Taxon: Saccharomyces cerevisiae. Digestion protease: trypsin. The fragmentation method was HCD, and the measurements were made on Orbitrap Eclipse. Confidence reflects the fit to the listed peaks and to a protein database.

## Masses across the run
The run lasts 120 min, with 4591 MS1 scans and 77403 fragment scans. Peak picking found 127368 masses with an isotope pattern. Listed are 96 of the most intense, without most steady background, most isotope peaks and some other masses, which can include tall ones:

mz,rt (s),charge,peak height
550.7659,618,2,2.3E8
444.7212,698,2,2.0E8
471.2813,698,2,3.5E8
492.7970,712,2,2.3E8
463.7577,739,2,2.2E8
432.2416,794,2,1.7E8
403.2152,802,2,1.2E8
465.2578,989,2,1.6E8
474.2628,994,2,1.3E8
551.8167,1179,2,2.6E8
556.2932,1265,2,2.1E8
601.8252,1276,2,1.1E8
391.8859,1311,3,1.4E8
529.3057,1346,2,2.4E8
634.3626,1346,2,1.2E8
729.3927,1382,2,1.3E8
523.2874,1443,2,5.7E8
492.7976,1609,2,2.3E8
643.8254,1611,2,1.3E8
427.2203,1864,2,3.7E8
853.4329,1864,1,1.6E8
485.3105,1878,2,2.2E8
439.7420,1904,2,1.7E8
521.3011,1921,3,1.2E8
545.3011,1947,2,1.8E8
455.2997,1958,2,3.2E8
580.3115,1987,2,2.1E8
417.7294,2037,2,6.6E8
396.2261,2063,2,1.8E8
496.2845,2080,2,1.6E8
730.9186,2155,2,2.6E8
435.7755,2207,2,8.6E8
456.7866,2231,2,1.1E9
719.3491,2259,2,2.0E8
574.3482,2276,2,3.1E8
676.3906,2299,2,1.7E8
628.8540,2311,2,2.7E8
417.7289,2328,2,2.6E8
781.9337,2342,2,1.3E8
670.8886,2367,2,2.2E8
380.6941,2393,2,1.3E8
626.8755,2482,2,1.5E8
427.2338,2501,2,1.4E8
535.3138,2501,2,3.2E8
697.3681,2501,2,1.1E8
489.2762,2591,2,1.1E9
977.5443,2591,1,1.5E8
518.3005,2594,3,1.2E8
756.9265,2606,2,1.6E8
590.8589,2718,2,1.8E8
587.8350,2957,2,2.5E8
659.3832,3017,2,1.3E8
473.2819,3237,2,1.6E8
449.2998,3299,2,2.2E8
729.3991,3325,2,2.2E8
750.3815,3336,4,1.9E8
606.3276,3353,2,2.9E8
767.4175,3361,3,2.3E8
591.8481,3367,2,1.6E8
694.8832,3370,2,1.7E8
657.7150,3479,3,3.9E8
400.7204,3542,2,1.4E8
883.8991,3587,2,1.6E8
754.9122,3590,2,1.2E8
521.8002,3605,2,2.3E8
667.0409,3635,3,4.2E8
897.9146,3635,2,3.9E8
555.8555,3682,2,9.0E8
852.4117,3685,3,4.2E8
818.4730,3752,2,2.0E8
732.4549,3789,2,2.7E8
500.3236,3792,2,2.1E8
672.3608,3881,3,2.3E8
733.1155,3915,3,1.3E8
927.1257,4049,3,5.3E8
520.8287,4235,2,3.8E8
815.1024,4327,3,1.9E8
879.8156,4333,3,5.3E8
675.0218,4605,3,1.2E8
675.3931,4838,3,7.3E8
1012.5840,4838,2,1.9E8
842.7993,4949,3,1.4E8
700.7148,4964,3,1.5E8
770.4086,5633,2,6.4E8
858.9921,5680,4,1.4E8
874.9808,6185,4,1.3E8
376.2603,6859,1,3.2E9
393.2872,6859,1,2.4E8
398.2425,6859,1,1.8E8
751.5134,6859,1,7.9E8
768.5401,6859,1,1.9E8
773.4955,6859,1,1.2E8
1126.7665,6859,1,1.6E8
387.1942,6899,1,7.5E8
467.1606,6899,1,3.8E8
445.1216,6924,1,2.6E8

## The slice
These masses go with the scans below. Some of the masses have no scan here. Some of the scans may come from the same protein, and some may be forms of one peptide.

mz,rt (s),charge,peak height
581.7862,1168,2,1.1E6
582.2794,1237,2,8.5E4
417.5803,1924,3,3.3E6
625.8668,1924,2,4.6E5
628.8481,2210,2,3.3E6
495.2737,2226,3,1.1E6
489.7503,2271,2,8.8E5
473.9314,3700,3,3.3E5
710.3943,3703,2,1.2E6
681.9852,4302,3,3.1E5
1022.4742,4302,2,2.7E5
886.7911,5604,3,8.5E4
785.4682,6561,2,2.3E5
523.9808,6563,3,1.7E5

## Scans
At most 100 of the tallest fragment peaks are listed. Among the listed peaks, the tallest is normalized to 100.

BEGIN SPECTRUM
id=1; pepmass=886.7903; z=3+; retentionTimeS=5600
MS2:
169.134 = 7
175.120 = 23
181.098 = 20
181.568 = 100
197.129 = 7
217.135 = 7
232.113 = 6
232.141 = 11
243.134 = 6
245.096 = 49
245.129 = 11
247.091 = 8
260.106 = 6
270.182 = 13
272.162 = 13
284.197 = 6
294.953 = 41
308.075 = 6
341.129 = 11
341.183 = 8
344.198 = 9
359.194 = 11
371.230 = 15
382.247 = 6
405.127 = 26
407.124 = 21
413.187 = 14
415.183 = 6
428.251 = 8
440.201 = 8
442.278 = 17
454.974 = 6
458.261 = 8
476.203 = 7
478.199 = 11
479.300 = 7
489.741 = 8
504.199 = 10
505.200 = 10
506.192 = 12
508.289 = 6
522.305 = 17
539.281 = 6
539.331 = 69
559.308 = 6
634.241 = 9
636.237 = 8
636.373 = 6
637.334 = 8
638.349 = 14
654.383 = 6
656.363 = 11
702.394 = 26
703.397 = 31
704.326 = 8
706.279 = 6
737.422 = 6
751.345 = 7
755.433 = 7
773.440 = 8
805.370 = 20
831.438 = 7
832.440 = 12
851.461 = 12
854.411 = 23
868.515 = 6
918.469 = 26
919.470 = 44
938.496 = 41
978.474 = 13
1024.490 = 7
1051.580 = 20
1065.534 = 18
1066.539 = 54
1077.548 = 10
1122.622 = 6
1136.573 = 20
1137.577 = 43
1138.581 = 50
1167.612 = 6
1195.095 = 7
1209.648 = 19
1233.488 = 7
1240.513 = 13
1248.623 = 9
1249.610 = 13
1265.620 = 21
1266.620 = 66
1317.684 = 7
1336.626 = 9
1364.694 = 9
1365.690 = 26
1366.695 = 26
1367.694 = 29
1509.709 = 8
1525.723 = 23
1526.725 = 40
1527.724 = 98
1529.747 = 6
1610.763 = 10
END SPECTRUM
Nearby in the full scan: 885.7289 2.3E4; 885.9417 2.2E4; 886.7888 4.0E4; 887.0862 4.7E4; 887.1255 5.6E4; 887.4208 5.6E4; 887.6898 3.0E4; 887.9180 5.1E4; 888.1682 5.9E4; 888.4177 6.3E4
Best candidate: K(+42.01)YGC(+57.02)TVQVVSDGLSAISTLEK(+42.01)YR
Probability: 40%
Not ruled out: none of these (confidence 60%)
Fragment assignments: 175.120 y1, 440.201 b7^2, 489.741 b8^2, 508.289 y3, 539.281 b9^2, 637.334 y4, 751.345 b6, 832.440 y15-17^2, 851.461 y6, 938.496 y7, 978.474 b8, 1051.580 y8, 1077.548 b9, 1122.622 y9, 1209.648 y10, 1336.626 b12

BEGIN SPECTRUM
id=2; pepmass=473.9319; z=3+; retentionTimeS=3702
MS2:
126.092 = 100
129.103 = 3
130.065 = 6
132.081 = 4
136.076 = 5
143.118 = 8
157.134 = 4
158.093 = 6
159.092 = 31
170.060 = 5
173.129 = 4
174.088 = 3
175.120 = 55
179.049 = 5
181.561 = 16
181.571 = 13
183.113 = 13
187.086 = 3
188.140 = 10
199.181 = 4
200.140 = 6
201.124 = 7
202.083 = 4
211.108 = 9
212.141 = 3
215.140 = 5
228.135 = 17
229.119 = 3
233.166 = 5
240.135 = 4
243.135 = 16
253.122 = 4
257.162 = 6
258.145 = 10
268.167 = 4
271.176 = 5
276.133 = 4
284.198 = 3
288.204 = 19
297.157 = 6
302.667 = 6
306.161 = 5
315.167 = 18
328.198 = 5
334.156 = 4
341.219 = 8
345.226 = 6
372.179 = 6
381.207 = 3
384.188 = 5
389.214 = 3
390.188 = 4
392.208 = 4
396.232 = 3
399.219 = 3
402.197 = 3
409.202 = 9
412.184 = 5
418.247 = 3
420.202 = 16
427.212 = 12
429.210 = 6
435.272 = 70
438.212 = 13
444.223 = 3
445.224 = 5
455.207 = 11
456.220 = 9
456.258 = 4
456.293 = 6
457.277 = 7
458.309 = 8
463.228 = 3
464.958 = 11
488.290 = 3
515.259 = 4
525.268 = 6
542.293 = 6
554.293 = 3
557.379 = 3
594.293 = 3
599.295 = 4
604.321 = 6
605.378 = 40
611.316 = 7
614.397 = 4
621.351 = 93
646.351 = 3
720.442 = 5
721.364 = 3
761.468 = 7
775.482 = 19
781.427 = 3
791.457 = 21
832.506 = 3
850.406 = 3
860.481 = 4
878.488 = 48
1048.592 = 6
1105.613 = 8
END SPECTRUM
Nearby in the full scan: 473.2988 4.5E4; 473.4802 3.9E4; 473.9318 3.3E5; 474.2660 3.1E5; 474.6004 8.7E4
Best candidate: LNSGK(+42.01)SK(+42.01)WFIR
Probability: 90%
Fragment assignments: 126.092 K(ac)-17 immonium, 143.118 K(ac) immonium, 158.093 y1-17, 159.092 W immonium, 174.088 internal-NS-28, 175.120 y1, 200.140 a2, 202.083 internal-NS, 211.108 b2-17, 228.135 b2, 240.135 internal-K(+42.01)S-18, 258.145 internal-K(+42.01)S, 271.176 y2-17, 288.204 y2, 297.157 b3-18, 302.667 y4-17^2, 306.161 b6-18^2, 315.167 b3, 334.156 internal-WF, 396.232 y5^2, 402.197 internal-SGK(+42.01)S, 418.247 y3-17, 429.210 internal-NSGK(+42.01), 435.272 y3, 444.223 internal-SK(+42.01)W, 525.268 b5-17, 542.293 b5, 604.321 y4-17, 611.316 b6-18, 621.351 y4, 781.427 b7-18, 791.457 y5, 860.481 y6-18, 878.488 y6, 1048.592 y7, 1105.613 y8

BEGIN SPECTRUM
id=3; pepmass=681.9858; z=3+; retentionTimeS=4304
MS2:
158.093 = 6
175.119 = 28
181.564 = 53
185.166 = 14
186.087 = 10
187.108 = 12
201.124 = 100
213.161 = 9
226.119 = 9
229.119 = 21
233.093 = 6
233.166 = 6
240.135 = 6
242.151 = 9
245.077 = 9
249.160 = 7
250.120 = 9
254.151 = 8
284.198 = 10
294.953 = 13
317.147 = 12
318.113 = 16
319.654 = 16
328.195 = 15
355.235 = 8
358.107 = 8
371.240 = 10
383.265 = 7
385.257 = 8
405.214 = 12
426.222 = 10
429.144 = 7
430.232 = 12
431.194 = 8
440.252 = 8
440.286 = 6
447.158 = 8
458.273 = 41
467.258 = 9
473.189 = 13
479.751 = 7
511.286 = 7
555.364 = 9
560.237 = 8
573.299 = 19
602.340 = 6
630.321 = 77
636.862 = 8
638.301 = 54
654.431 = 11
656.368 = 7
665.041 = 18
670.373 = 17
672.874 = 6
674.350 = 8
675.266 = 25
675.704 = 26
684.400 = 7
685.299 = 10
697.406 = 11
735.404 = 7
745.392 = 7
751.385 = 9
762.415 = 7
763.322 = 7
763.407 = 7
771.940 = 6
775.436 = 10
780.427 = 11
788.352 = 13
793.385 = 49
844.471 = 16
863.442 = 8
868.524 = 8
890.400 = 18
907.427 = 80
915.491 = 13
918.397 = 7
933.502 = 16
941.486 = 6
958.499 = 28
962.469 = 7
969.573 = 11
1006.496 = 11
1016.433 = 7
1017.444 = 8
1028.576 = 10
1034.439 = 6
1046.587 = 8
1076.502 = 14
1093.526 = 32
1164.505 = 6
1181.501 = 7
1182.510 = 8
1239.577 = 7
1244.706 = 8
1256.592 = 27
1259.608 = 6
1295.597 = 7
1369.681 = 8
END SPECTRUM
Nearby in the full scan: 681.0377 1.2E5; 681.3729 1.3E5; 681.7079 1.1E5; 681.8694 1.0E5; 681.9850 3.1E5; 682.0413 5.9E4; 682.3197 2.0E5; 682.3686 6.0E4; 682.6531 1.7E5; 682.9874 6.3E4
Best candidate: DIEDMALYSVNYGDSPVR
Probability: 99%
Fragment assignments: 158.093 y1-17, 175.119 y1, 187.108 internal-SV, 201.124 a2, 229.119 b2, 245.077 internal-ED, 318.113 internal-DMA, 371.240 y3, 431.194 internal-DMAL, 447.158 internal-EDMA, 458.273 y4, 473.189 b4, 573.299 y5, 630.321 y6, 675.266 b6, 788.352 b7, 793.385 y7, 890.400 y8-17, 907.427 y8, 1006.496 y9, 1076.502 y10-17, 1093.526 y10, 1256.592 y11, 1369.681 y12

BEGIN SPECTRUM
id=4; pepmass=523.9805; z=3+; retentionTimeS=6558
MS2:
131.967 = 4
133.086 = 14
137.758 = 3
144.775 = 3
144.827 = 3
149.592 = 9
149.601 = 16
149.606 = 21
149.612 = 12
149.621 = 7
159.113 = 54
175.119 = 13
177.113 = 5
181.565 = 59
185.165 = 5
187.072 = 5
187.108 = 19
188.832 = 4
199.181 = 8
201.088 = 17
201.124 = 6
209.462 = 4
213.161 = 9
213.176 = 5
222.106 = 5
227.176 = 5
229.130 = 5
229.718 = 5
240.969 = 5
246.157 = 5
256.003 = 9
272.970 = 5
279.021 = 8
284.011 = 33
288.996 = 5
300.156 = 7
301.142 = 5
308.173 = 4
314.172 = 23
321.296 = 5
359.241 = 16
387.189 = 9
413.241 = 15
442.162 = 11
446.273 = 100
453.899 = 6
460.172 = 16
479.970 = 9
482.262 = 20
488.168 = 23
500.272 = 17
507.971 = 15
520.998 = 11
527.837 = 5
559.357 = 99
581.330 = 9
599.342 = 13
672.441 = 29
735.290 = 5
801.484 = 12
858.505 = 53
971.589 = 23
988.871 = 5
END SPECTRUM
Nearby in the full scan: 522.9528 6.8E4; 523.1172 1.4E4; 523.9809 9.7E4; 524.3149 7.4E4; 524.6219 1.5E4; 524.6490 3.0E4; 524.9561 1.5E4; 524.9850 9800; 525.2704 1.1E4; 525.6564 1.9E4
Best candidate: SVAELVIGEIISLAR
Probability: 99%
Fragment assignments: 159.113 a2, 175.119 y1, 185.165 internal-LV-28, 187.072 internal-GE, 187.108 b2, 199.181 internal-II-28, 201.088 internal-AE, 201.124 internal-IS, 213.161 internal-LV, 227.176 internal-II, 229.130 y2-17, 246.157 y2, 300.156 internal-VAE, 314.172 internal-AEL, 359.241 y3, 387.189 b4, 413.241 internal-VAEL, 446.273 y4, 482.262 b5-18, 500.272 b5, 559.357 y5, 581.330 b6-18, 599.342 b6, 672.441 y6, 801.484 y7, 858.505 y8, 971.589 y9

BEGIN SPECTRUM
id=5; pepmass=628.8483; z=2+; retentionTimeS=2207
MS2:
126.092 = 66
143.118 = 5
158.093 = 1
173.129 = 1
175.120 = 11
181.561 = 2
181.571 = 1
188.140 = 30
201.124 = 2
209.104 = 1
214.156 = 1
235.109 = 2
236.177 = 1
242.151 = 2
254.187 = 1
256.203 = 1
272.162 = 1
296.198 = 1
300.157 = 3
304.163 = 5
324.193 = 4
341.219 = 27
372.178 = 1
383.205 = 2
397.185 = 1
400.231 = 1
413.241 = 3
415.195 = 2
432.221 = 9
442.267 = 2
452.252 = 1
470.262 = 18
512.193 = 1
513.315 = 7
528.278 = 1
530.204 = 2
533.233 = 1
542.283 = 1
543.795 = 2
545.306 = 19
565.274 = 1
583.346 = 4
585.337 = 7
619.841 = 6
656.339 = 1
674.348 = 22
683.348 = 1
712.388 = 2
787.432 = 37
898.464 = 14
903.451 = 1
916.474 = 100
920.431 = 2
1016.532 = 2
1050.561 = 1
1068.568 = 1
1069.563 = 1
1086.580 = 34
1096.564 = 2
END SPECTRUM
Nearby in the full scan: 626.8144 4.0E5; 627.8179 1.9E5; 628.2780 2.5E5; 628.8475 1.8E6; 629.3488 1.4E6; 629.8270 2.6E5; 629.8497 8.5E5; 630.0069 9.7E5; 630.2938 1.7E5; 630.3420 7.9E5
Best candidate: K(+42.01)K(+42.01)ELELQER
Probability: 90%
Fragment assignments: 126.092 K(ac)-17 immonium, 143.118 a1, 158.093 y1-17, 175.120 y1, 214.156 internal-LQ-28, 242.151 internal-LQ, 272.162 internal-K(+42.01)E-28, 300.157 internal-K(+42.01)E, 304.163 y2, 324.193 b2-17, 341.219 b2, 372.178 internal-ELE, 413.241 b6^2, 415.195 y3-17, 432.221 y3, 442.267 a3, 452.252 b3-18, 470.262 b3, 528.278 y4-17, 542.283 internal-K(+42.01)ELE, 543.795 y8^2, 545.306 y4, 583.346 b4, 619.841 precursor-18^2, 656.339 y5-18, 674.348 y5, 712.388 b5, 787.432 y6, 898.464 y7-18, 916.474 y7, 1068.568 y8-18, 1069.563 y8-17, 1086.580 y8

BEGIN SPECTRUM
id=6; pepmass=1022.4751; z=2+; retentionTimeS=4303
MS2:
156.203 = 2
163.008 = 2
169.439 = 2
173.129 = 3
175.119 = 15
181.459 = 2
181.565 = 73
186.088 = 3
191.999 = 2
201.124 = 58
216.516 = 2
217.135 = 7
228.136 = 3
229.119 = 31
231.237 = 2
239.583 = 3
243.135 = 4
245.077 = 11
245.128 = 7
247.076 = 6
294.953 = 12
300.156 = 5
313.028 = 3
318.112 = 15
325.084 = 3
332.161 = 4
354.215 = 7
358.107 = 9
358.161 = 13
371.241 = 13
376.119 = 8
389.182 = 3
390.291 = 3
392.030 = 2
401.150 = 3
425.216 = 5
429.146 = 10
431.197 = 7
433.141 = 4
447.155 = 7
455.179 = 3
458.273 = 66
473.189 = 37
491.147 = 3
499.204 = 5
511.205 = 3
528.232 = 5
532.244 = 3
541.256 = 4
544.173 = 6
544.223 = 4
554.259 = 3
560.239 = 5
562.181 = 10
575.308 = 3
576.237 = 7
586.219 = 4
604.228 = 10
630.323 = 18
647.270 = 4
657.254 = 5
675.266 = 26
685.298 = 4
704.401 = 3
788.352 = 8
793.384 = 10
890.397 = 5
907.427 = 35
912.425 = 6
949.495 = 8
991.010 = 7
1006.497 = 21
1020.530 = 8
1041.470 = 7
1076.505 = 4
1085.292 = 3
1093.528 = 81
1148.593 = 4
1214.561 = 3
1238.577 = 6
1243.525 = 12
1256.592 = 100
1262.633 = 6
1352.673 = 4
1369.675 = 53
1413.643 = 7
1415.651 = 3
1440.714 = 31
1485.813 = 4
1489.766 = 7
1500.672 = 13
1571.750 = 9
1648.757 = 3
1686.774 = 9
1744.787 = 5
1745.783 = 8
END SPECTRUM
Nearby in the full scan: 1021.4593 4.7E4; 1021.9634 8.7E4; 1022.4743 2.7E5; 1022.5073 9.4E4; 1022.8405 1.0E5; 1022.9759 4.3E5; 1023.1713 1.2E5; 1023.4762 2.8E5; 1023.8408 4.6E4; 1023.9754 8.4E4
The same neutral mass as scan 3, at another charge and at about the same time. The peaks in common include scan 3's y4, y6, y7, y8, y9, y10, y11 and y12.
Best candidate: DIEDMALYSVNYGDSPVR
Probability: 99%
Fragment assignments: 175.119 y1, 201.124 a2, 229.119 b2, 243.135 internal-IE, 245.077 internal-ED, 247.076 internal-DM, 318.112 internal-DMA, 354.215 y3-17, 358.107 internal-EDM-18, 358.161 b3, 371.241 y3, 376.119 internal-EDM, 431.197 internal-DMAL, 447.155 internal-EDMA, 455.179 b4-18, 458.273 y4, 473.189 b4, 576.237 a5, 586.219 b5-18, 604.228 b5, 630.323 y6, 647.270 a6, 657.254 b6-18, 675.266 b6, 788.352 b7, 793.384 y7, 890.397 y8-17, 907.427 y8, 1006.497 y9, 1076.505 y10-17, 1093.528 y10, 1238.577 y11-18, 1256.592 y11, 1369.675 y12, 1440.714 y13, 1571.750 y14, 1686.774 y15
Likely also present: LFQASTMDAASQDPIGGLNQASGTSLSEIR/3 at m/z 1022.50, with 949.495 y9, 1020.530 y10, 1148.593 y11, 1262.633 y12, 1489.766 y15

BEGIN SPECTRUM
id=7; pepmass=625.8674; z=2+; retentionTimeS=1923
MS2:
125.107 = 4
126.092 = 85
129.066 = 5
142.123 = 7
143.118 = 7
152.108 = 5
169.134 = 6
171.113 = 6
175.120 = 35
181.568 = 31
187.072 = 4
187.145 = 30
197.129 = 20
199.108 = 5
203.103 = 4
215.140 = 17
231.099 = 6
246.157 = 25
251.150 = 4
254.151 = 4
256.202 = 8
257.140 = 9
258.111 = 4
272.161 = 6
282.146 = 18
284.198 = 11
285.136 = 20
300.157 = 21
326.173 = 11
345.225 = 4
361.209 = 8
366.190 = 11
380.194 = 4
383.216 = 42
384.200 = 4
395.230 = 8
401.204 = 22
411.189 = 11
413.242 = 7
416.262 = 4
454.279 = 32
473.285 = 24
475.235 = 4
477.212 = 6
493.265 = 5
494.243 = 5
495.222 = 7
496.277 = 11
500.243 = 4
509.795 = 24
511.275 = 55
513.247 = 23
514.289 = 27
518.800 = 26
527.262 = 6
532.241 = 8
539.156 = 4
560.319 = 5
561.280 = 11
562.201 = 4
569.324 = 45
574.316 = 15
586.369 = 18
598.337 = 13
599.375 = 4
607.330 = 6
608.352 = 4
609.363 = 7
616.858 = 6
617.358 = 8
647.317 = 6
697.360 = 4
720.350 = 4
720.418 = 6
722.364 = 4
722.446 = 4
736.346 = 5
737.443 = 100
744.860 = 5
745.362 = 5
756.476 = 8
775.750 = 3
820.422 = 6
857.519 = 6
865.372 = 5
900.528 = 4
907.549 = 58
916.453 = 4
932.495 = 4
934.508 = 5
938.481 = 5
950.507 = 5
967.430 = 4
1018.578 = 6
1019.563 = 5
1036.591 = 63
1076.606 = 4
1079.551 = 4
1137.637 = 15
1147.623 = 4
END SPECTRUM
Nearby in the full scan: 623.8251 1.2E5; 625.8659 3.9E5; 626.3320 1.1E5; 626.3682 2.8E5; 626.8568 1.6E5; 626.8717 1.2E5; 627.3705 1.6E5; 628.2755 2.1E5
Best candidate: LTEK(+42.01)ILQHAR
Probability: 99%
Fragment assignments: 126.092 K(ac)-17 immonium, 143.118 K(ac) immonium, 175.120 y1, 187.145 a2, 197.129 b2-18, 203.103 internal-TE-28, 215.140 b2, 231.099 internal-TE, 246.157 y2, 256.202 internal-K(+42.01)I-28, 272.161 internal-EK(+42.01)-28, 282.146 internal-EK(+42.01)-18, 284.198 internal-K(+42.01)I, 300.157 internal-EK(+42.01), 326.173 b3-18, 366.190 y3-17, 383.216 y3, 395.230 internal-EK(+42.01)I-18, 401.204 internal-TEK(+42.01), 413.242 internal-EK(+42.01)I, 454.279 y7^2, 493.265 y4-18, 496.277 b4-18, 509.795 y8-18^2, 511.275 y4, 514.289 b4, 518.800 y8^2, 560.319 y9-18^2, 569.324 y9^2, 607.330 y5-17, 609.363 b5-18, 616.858 precursor-18^2, 617.358 precursor-17^2, 720.418 y6-17, 722.446 b6-18, 737.443 y6, 907.549 y7, 1018.578 y8-18, 1019.563 y8-17, 1036.591 y8, 1076.606 b9, 1137.637 y9

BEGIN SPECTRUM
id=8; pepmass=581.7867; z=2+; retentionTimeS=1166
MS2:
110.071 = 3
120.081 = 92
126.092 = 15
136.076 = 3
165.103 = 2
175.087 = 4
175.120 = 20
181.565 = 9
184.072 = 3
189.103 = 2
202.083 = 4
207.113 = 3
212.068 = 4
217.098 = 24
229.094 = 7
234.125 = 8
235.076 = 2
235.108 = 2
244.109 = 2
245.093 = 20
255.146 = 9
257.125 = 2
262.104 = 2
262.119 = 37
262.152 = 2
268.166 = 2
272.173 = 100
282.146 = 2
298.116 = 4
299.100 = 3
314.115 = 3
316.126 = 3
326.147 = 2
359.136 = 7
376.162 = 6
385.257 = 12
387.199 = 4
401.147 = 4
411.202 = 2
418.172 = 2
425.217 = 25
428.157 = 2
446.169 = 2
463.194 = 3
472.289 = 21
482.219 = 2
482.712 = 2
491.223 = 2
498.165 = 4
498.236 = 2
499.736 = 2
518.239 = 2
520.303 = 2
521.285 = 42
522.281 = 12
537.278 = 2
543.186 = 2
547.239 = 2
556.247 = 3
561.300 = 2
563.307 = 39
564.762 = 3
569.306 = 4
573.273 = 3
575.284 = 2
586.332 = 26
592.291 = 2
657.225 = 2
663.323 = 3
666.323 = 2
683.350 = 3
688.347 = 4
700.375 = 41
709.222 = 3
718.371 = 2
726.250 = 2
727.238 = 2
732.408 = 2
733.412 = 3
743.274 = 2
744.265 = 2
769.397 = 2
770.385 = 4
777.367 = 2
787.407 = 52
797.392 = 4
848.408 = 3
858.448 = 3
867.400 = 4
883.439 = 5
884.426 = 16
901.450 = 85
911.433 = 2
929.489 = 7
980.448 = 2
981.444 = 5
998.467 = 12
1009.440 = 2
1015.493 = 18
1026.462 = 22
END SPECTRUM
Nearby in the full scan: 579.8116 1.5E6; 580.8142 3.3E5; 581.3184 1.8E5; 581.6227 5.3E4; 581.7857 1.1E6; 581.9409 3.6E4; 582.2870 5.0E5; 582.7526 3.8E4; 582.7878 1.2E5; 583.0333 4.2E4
Best candidate: FNNSNNSIPR
Probability: 99%
Fragment assignments: 120.081 F immonium, 175.120 y1, 184.072 internal-NS-18, 202.083 internal-NS, 229.094 internal-NN, 234.125 a2, 244.109 b2-18, 245.093 b2-17, 255.146 y2-17, 262.119 b2, 272.173 y2, 298.116 internal-NNS-18, 316.126 internal-NNS, 359.136 b3-17, 376.162 b3, 385.257 y3, 446.169 b4-17, 463.194 b4, 472.289 y4, 499.736 y9-17^2, 569.306 y5-17, 573.273 precursor-17^2, 586.332 y5, 683.350 y6-17, 700.375 y6, 769.397 y7-18, 770.385 y7-17, 787.407 y7, 883.439 y8-18, 884.426 y8-17, 901.450 y8, 998.467 y9-17, 1015.493 y9

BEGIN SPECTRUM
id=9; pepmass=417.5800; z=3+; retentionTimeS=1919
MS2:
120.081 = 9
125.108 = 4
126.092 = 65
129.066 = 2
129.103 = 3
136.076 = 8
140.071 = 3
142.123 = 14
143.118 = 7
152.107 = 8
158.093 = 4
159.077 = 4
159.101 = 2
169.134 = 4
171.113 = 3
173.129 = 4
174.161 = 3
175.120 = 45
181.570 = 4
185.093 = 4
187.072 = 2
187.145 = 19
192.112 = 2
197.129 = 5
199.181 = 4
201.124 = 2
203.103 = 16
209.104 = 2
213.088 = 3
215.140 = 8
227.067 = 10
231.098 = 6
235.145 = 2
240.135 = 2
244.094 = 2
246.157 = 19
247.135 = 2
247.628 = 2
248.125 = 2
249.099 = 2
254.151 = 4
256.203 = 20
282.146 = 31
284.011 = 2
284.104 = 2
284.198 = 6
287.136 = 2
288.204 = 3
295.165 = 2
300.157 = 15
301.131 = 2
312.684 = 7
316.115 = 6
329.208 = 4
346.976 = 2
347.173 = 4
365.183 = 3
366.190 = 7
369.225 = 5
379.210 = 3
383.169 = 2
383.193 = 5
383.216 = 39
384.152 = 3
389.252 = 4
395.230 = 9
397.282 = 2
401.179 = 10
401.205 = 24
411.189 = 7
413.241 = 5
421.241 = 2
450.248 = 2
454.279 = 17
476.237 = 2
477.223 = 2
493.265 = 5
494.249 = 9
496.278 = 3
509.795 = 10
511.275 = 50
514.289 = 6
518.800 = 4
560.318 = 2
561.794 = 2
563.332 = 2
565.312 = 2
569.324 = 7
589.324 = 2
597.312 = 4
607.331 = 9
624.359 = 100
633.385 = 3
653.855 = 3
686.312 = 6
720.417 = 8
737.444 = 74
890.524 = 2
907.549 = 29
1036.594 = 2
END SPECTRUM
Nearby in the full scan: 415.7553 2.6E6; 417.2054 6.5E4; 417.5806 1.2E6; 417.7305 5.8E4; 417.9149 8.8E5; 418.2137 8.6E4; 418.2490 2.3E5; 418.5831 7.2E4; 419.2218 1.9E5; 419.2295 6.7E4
Same neutral mass as scan 7, at another charge and at about the same time. The peaks in common include that scan's y3, y4, y6, y7, y7^2, y8, y8^2 and y9^2.
Best candidate: LTEK(+42.01)ILQHAR
Probability: 99%
Fragment assignments: 126.092 K(ac)-17 immonium, 143.118 K(ac) immonium, 158.093 y1-17, 175.120 y1, 187.145 a2, 192.112 y3^2, 197.129 b2-18, 203.103 internal-TE-28, 209.104 internal-HA, 213.088 internal-TE-18, 215.140 b2, 231.098 internal-TE, 246.157 y2, 247.628 y4-17^2, 256.203 internal-K(+42.01)I-28, 282.146 internal-EK(+42.01)-18, 284.198 internal-K(+42.01)I, 300.157 internal-EK(+42.01), 312.684 y5^2, 366.190 y3-17, 369.225 y6^2, 379.210 internal-LQH, 383.193 internal-TEK(+42.01)-18, 383.216 y3, 395.230 internal-EK(+42.01)I-18, 397.282 internal-K(+42.01)IL, 401.205 internal-TEK(+42.01), 413.241 internal-EK(+42.01)I, 450.248 internal-LQHA, 454.279 y7^2, 493.265 y4-18, 494.249 y4-17, 496.278 b4-18, 509.795 y8-18^2, 511.275 y4, 514.289 b4, 518.800 y8^2, 560.318 y9-18^2, 569.324 y9^2, 607.331 y5-17, 624.359 y5, 720.417 y6-17, 737.444 y6, 890.524 y7-17, 907.549 y7, 1036.594 y8

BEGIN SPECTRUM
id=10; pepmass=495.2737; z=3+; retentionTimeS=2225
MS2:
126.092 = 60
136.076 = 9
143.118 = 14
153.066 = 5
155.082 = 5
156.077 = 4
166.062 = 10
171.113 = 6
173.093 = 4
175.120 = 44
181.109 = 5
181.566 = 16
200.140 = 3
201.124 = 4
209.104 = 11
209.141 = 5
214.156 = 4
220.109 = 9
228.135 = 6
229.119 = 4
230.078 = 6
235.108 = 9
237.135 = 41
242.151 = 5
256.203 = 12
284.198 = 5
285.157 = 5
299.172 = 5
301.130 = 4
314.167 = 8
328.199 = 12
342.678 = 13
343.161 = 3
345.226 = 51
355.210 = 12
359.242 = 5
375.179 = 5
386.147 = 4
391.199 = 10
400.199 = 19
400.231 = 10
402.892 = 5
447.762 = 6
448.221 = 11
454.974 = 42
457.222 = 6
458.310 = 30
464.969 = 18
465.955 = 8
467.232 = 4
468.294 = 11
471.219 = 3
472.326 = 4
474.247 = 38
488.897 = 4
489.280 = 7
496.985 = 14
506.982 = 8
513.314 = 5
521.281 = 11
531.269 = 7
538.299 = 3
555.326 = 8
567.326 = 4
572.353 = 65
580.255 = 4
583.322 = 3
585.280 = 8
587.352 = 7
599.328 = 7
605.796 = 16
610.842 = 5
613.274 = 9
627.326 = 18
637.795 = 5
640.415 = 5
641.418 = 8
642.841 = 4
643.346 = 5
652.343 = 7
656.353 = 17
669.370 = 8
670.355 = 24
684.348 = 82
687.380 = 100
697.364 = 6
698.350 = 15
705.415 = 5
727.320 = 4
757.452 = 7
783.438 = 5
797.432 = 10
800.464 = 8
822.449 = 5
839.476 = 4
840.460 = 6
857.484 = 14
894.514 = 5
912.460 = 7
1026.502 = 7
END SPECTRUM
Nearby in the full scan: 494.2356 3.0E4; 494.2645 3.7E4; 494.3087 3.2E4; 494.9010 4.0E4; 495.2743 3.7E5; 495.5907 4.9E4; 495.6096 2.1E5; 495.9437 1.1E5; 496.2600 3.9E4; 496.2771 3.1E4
Best candidate: VHYGK(+42.01)GLDNIK(+42.01)R
Probability: 90%
Fragment assignments: 126.092 K(ac)-17 immonium, 136.076 Y immonium, 143.118 K(ac) immonium, 171.113 internal-GL, 175.120 y1, 200.140 internal-GK(+42.01)-28, 201.124 internal-LD-28, 209.141 a2, 220.109 b4-18^2, 228.135 internal-GK(+42.01), 229.119 internal-LD, 230.078 internal-DN, 237.135 b2, 256.203 internal-IK(+42.01)-28, 284.198 internal-IK(+42.01), 285.157 internal-GK(+42.01)G, 301.130 internal-HY, 314.167 b5^2, 328.199 y2-17, 342.678 b6^2, 343.161 internal-LDN, 345.226 y2, 391.199 internal-YGK(+42.01), 400.199 b3, 448.221 b8-17^2, 457.222 b4, 458.310 y3, 555.326 y4-17, 572.353 y4, 599.328 a5, 627.326 b5, 656.353 a6, 669.370 y5-18, 670.355 y5-17, 684.348 b6, 687.380 y5, 783.438 y6-17, 797.432 b7, 800.464 y6, 839.476 y7-18, 840.460 y7-17, 857.484 y7, 912.460 b8, 1026.502 b9

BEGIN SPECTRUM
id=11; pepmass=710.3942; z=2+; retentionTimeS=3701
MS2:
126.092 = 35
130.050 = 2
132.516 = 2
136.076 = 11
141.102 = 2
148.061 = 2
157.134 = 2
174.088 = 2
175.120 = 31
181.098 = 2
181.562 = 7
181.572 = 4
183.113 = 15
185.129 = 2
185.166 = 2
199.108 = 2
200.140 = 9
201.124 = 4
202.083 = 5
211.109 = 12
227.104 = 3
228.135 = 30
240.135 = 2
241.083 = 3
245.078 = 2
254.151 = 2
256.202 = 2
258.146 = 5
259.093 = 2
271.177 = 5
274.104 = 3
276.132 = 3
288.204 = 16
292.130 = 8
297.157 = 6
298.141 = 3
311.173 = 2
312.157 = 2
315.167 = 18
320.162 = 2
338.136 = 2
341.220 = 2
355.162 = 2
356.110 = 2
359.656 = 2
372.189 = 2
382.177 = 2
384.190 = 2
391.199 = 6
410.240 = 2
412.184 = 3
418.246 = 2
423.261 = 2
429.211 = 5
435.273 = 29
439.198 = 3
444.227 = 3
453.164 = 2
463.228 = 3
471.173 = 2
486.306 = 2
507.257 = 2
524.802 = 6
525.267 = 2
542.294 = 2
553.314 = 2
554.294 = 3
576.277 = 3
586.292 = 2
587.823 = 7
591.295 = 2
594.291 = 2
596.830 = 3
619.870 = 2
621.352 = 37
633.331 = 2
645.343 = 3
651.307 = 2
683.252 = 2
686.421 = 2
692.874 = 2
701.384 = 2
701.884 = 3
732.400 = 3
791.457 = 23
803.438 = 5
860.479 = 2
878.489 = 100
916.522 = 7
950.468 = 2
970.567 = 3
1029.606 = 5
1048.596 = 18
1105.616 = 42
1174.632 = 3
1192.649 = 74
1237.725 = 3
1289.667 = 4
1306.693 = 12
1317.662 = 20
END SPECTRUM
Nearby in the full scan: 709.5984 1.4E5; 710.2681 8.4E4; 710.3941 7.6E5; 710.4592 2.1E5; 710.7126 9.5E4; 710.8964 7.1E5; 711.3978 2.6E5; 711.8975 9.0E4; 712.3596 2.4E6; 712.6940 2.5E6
Same neutral mass as scan 2, at another charge and at about the same time. Recurring here: that scan's y1, y2, y3, y4, y5, y6, y7 and y8.
Best candidate: LNSGK(+42.01)SK(+42.01)WFIR
Probability: 90%
Fragment assignments: 126.092 K(ac)-17 immonium, 174.088 internal-NS-28, 175.120 y1, 200.140 a2, 202.083 internal-NS, 211.109 b2-17, 228.135 b2, 240.135 internal-K(+42.01)S-18, 258.146 internal-K(+42.01)S, 271.177 y2-17, 288.204 y2, 297.157 b3-18, 298.141 b3-17, 315.167 b3, 355.162 b4-17, 372.189 b4, 418.246 y3-17, 429.211 internal-NSGK(+42.01), 435.273 y3, 444.227 internal-SK(+42.01)W, 524.802 y7^2, 525.267 b5-17, 542.294 b5, 553.314 y8^2, 587.823 y9-18^2, 591.295 internal-SK(+42.01)WF, 596.830 y9^2, 621.352 y4, 645.343 y10-17^2, 701.384 precursor-18^2, 701.884 precursor-17^2, 791.457 y5, 860.479 y6-18, 878.489 y6, 1048.596 y7, 1105.616 y8, 1174.632 y9-18, 1192.649 y9, 1289.667 y10-17, 1306.693 y10

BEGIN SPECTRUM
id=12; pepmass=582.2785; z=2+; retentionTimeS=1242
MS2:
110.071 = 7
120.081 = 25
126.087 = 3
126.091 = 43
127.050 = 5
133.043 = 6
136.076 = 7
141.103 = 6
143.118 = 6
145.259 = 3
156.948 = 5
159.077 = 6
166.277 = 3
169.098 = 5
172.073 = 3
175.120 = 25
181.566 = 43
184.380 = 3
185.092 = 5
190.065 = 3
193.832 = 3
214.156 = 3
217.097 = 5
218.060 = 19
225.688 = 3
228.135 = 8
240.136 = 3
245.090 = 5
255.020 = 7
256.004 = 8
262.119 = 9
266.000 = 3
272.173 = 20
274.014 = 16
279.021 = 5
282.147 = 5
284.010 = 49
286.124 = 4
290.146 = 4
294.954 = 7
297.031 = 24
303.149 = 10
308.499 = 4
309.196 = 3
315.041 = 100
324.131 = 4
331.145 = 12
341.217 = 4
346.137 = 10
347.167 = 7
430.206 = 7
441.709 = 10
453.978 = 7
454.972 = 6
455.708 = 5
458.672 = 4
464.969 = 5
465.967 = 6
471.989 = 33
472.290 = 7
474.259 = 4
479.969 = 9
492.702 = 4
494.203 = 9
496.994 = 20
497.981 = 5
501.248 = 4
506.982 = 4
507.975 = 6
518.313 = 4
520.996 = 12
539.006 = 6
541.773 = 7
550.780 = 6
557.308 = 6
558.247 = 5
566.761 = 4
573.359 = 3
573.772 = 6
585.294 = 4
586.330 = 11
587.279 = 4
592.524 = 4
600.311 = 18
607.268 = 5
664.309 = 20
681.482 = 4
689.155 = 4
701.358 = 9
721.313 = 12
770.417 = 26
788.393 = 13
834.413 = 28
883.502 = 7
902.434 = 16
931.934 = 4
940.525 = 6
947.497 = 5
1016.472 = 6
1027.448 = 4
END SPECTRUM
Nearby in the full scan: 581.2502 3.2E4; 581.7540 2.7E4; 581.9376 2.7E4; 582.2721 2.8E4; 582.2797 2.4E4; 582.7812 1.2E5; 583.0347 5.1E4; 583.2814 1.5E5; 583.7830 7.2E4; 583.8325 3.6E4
Against scan 8, the neutral mass is about 0.98 Da heavier. The peaks in common include scan 8's b2, y1, y2, y4 and y5. Shifted by that mass: that scan's y6 to 701.358, y7 to 788.393, y8 to 902.434, y9 to 1016.472.
Best candidate: FNNSN(+0.98)NSIPR
Probability: 95%
Not ruled out: FNNSNN(+0.98)SIPR (confidence 5%)
Positional isomers that this scan does not fully resolve.
Fragment assignments (best match): 120.081 F immonium, 175.120 y1, 245.090 b2-17, 262.119 b2, 272.173 y2, 472.290 y4, 586.330 y5, 701.358 y6, 788.393 y7, 902.434 y8, 1016.472 y9

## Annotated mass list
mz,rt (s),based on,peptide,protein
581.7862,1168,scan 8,FNNSNNSIPR,SVL3
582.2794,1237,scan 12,FNNSN(+0.98)NSIPR (site uncertain),SVL3
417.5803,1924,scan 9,LTEK(+42.01)ILQHAR,SER33
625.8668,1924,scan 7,LTEK(+42.01)ILQHAR,SER33
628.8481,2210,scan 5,K(+42.01)K(+42.01)ELELQER,SVL3
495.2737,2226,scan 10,VHYGK(+42.01)GLDNIK(+42.01)R,SKN7
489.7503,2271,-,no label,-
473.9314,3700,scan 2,LNSGK(+42.01)SK(+42.01)WFIR,SVL3
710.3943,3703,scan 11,LNSGK(+42.01)SK(+42.01)WFIR,SVL3
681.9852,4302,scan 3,DIEDMALYSVNYGDSPVR,SVL3
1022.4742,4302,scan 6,DIEDMALYSVNYGDSPVR,SVL3
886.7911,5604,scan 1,K(+42.01)YGC(+57.02)TVQVVSDGLSAISTLEK(+42.01)YR (only a guess),"SKN7, if the peptide is right"
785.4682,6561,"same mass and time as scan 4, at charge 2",SVAELVIGEIISLAR,SER33
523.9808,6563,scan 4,SVAELVIGEIISLAR,SER33

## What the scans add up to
- Scans 2, 3, 5, 6, 8, 11 and 12: 4 peptides of Styryl dye vacuolar localization protein 3 (SVL3, Q03088). These scans cover residues 341-351, 457-474, 517-525 and 539-548 of its 825 residues.
- Scans 4, 7 and 9: 2 peptides of D-3-phosphoglycerate dehydrogenase 2 (SER33, P40510). These scans cover residues 112-121 and 158-172 of its 469 residues.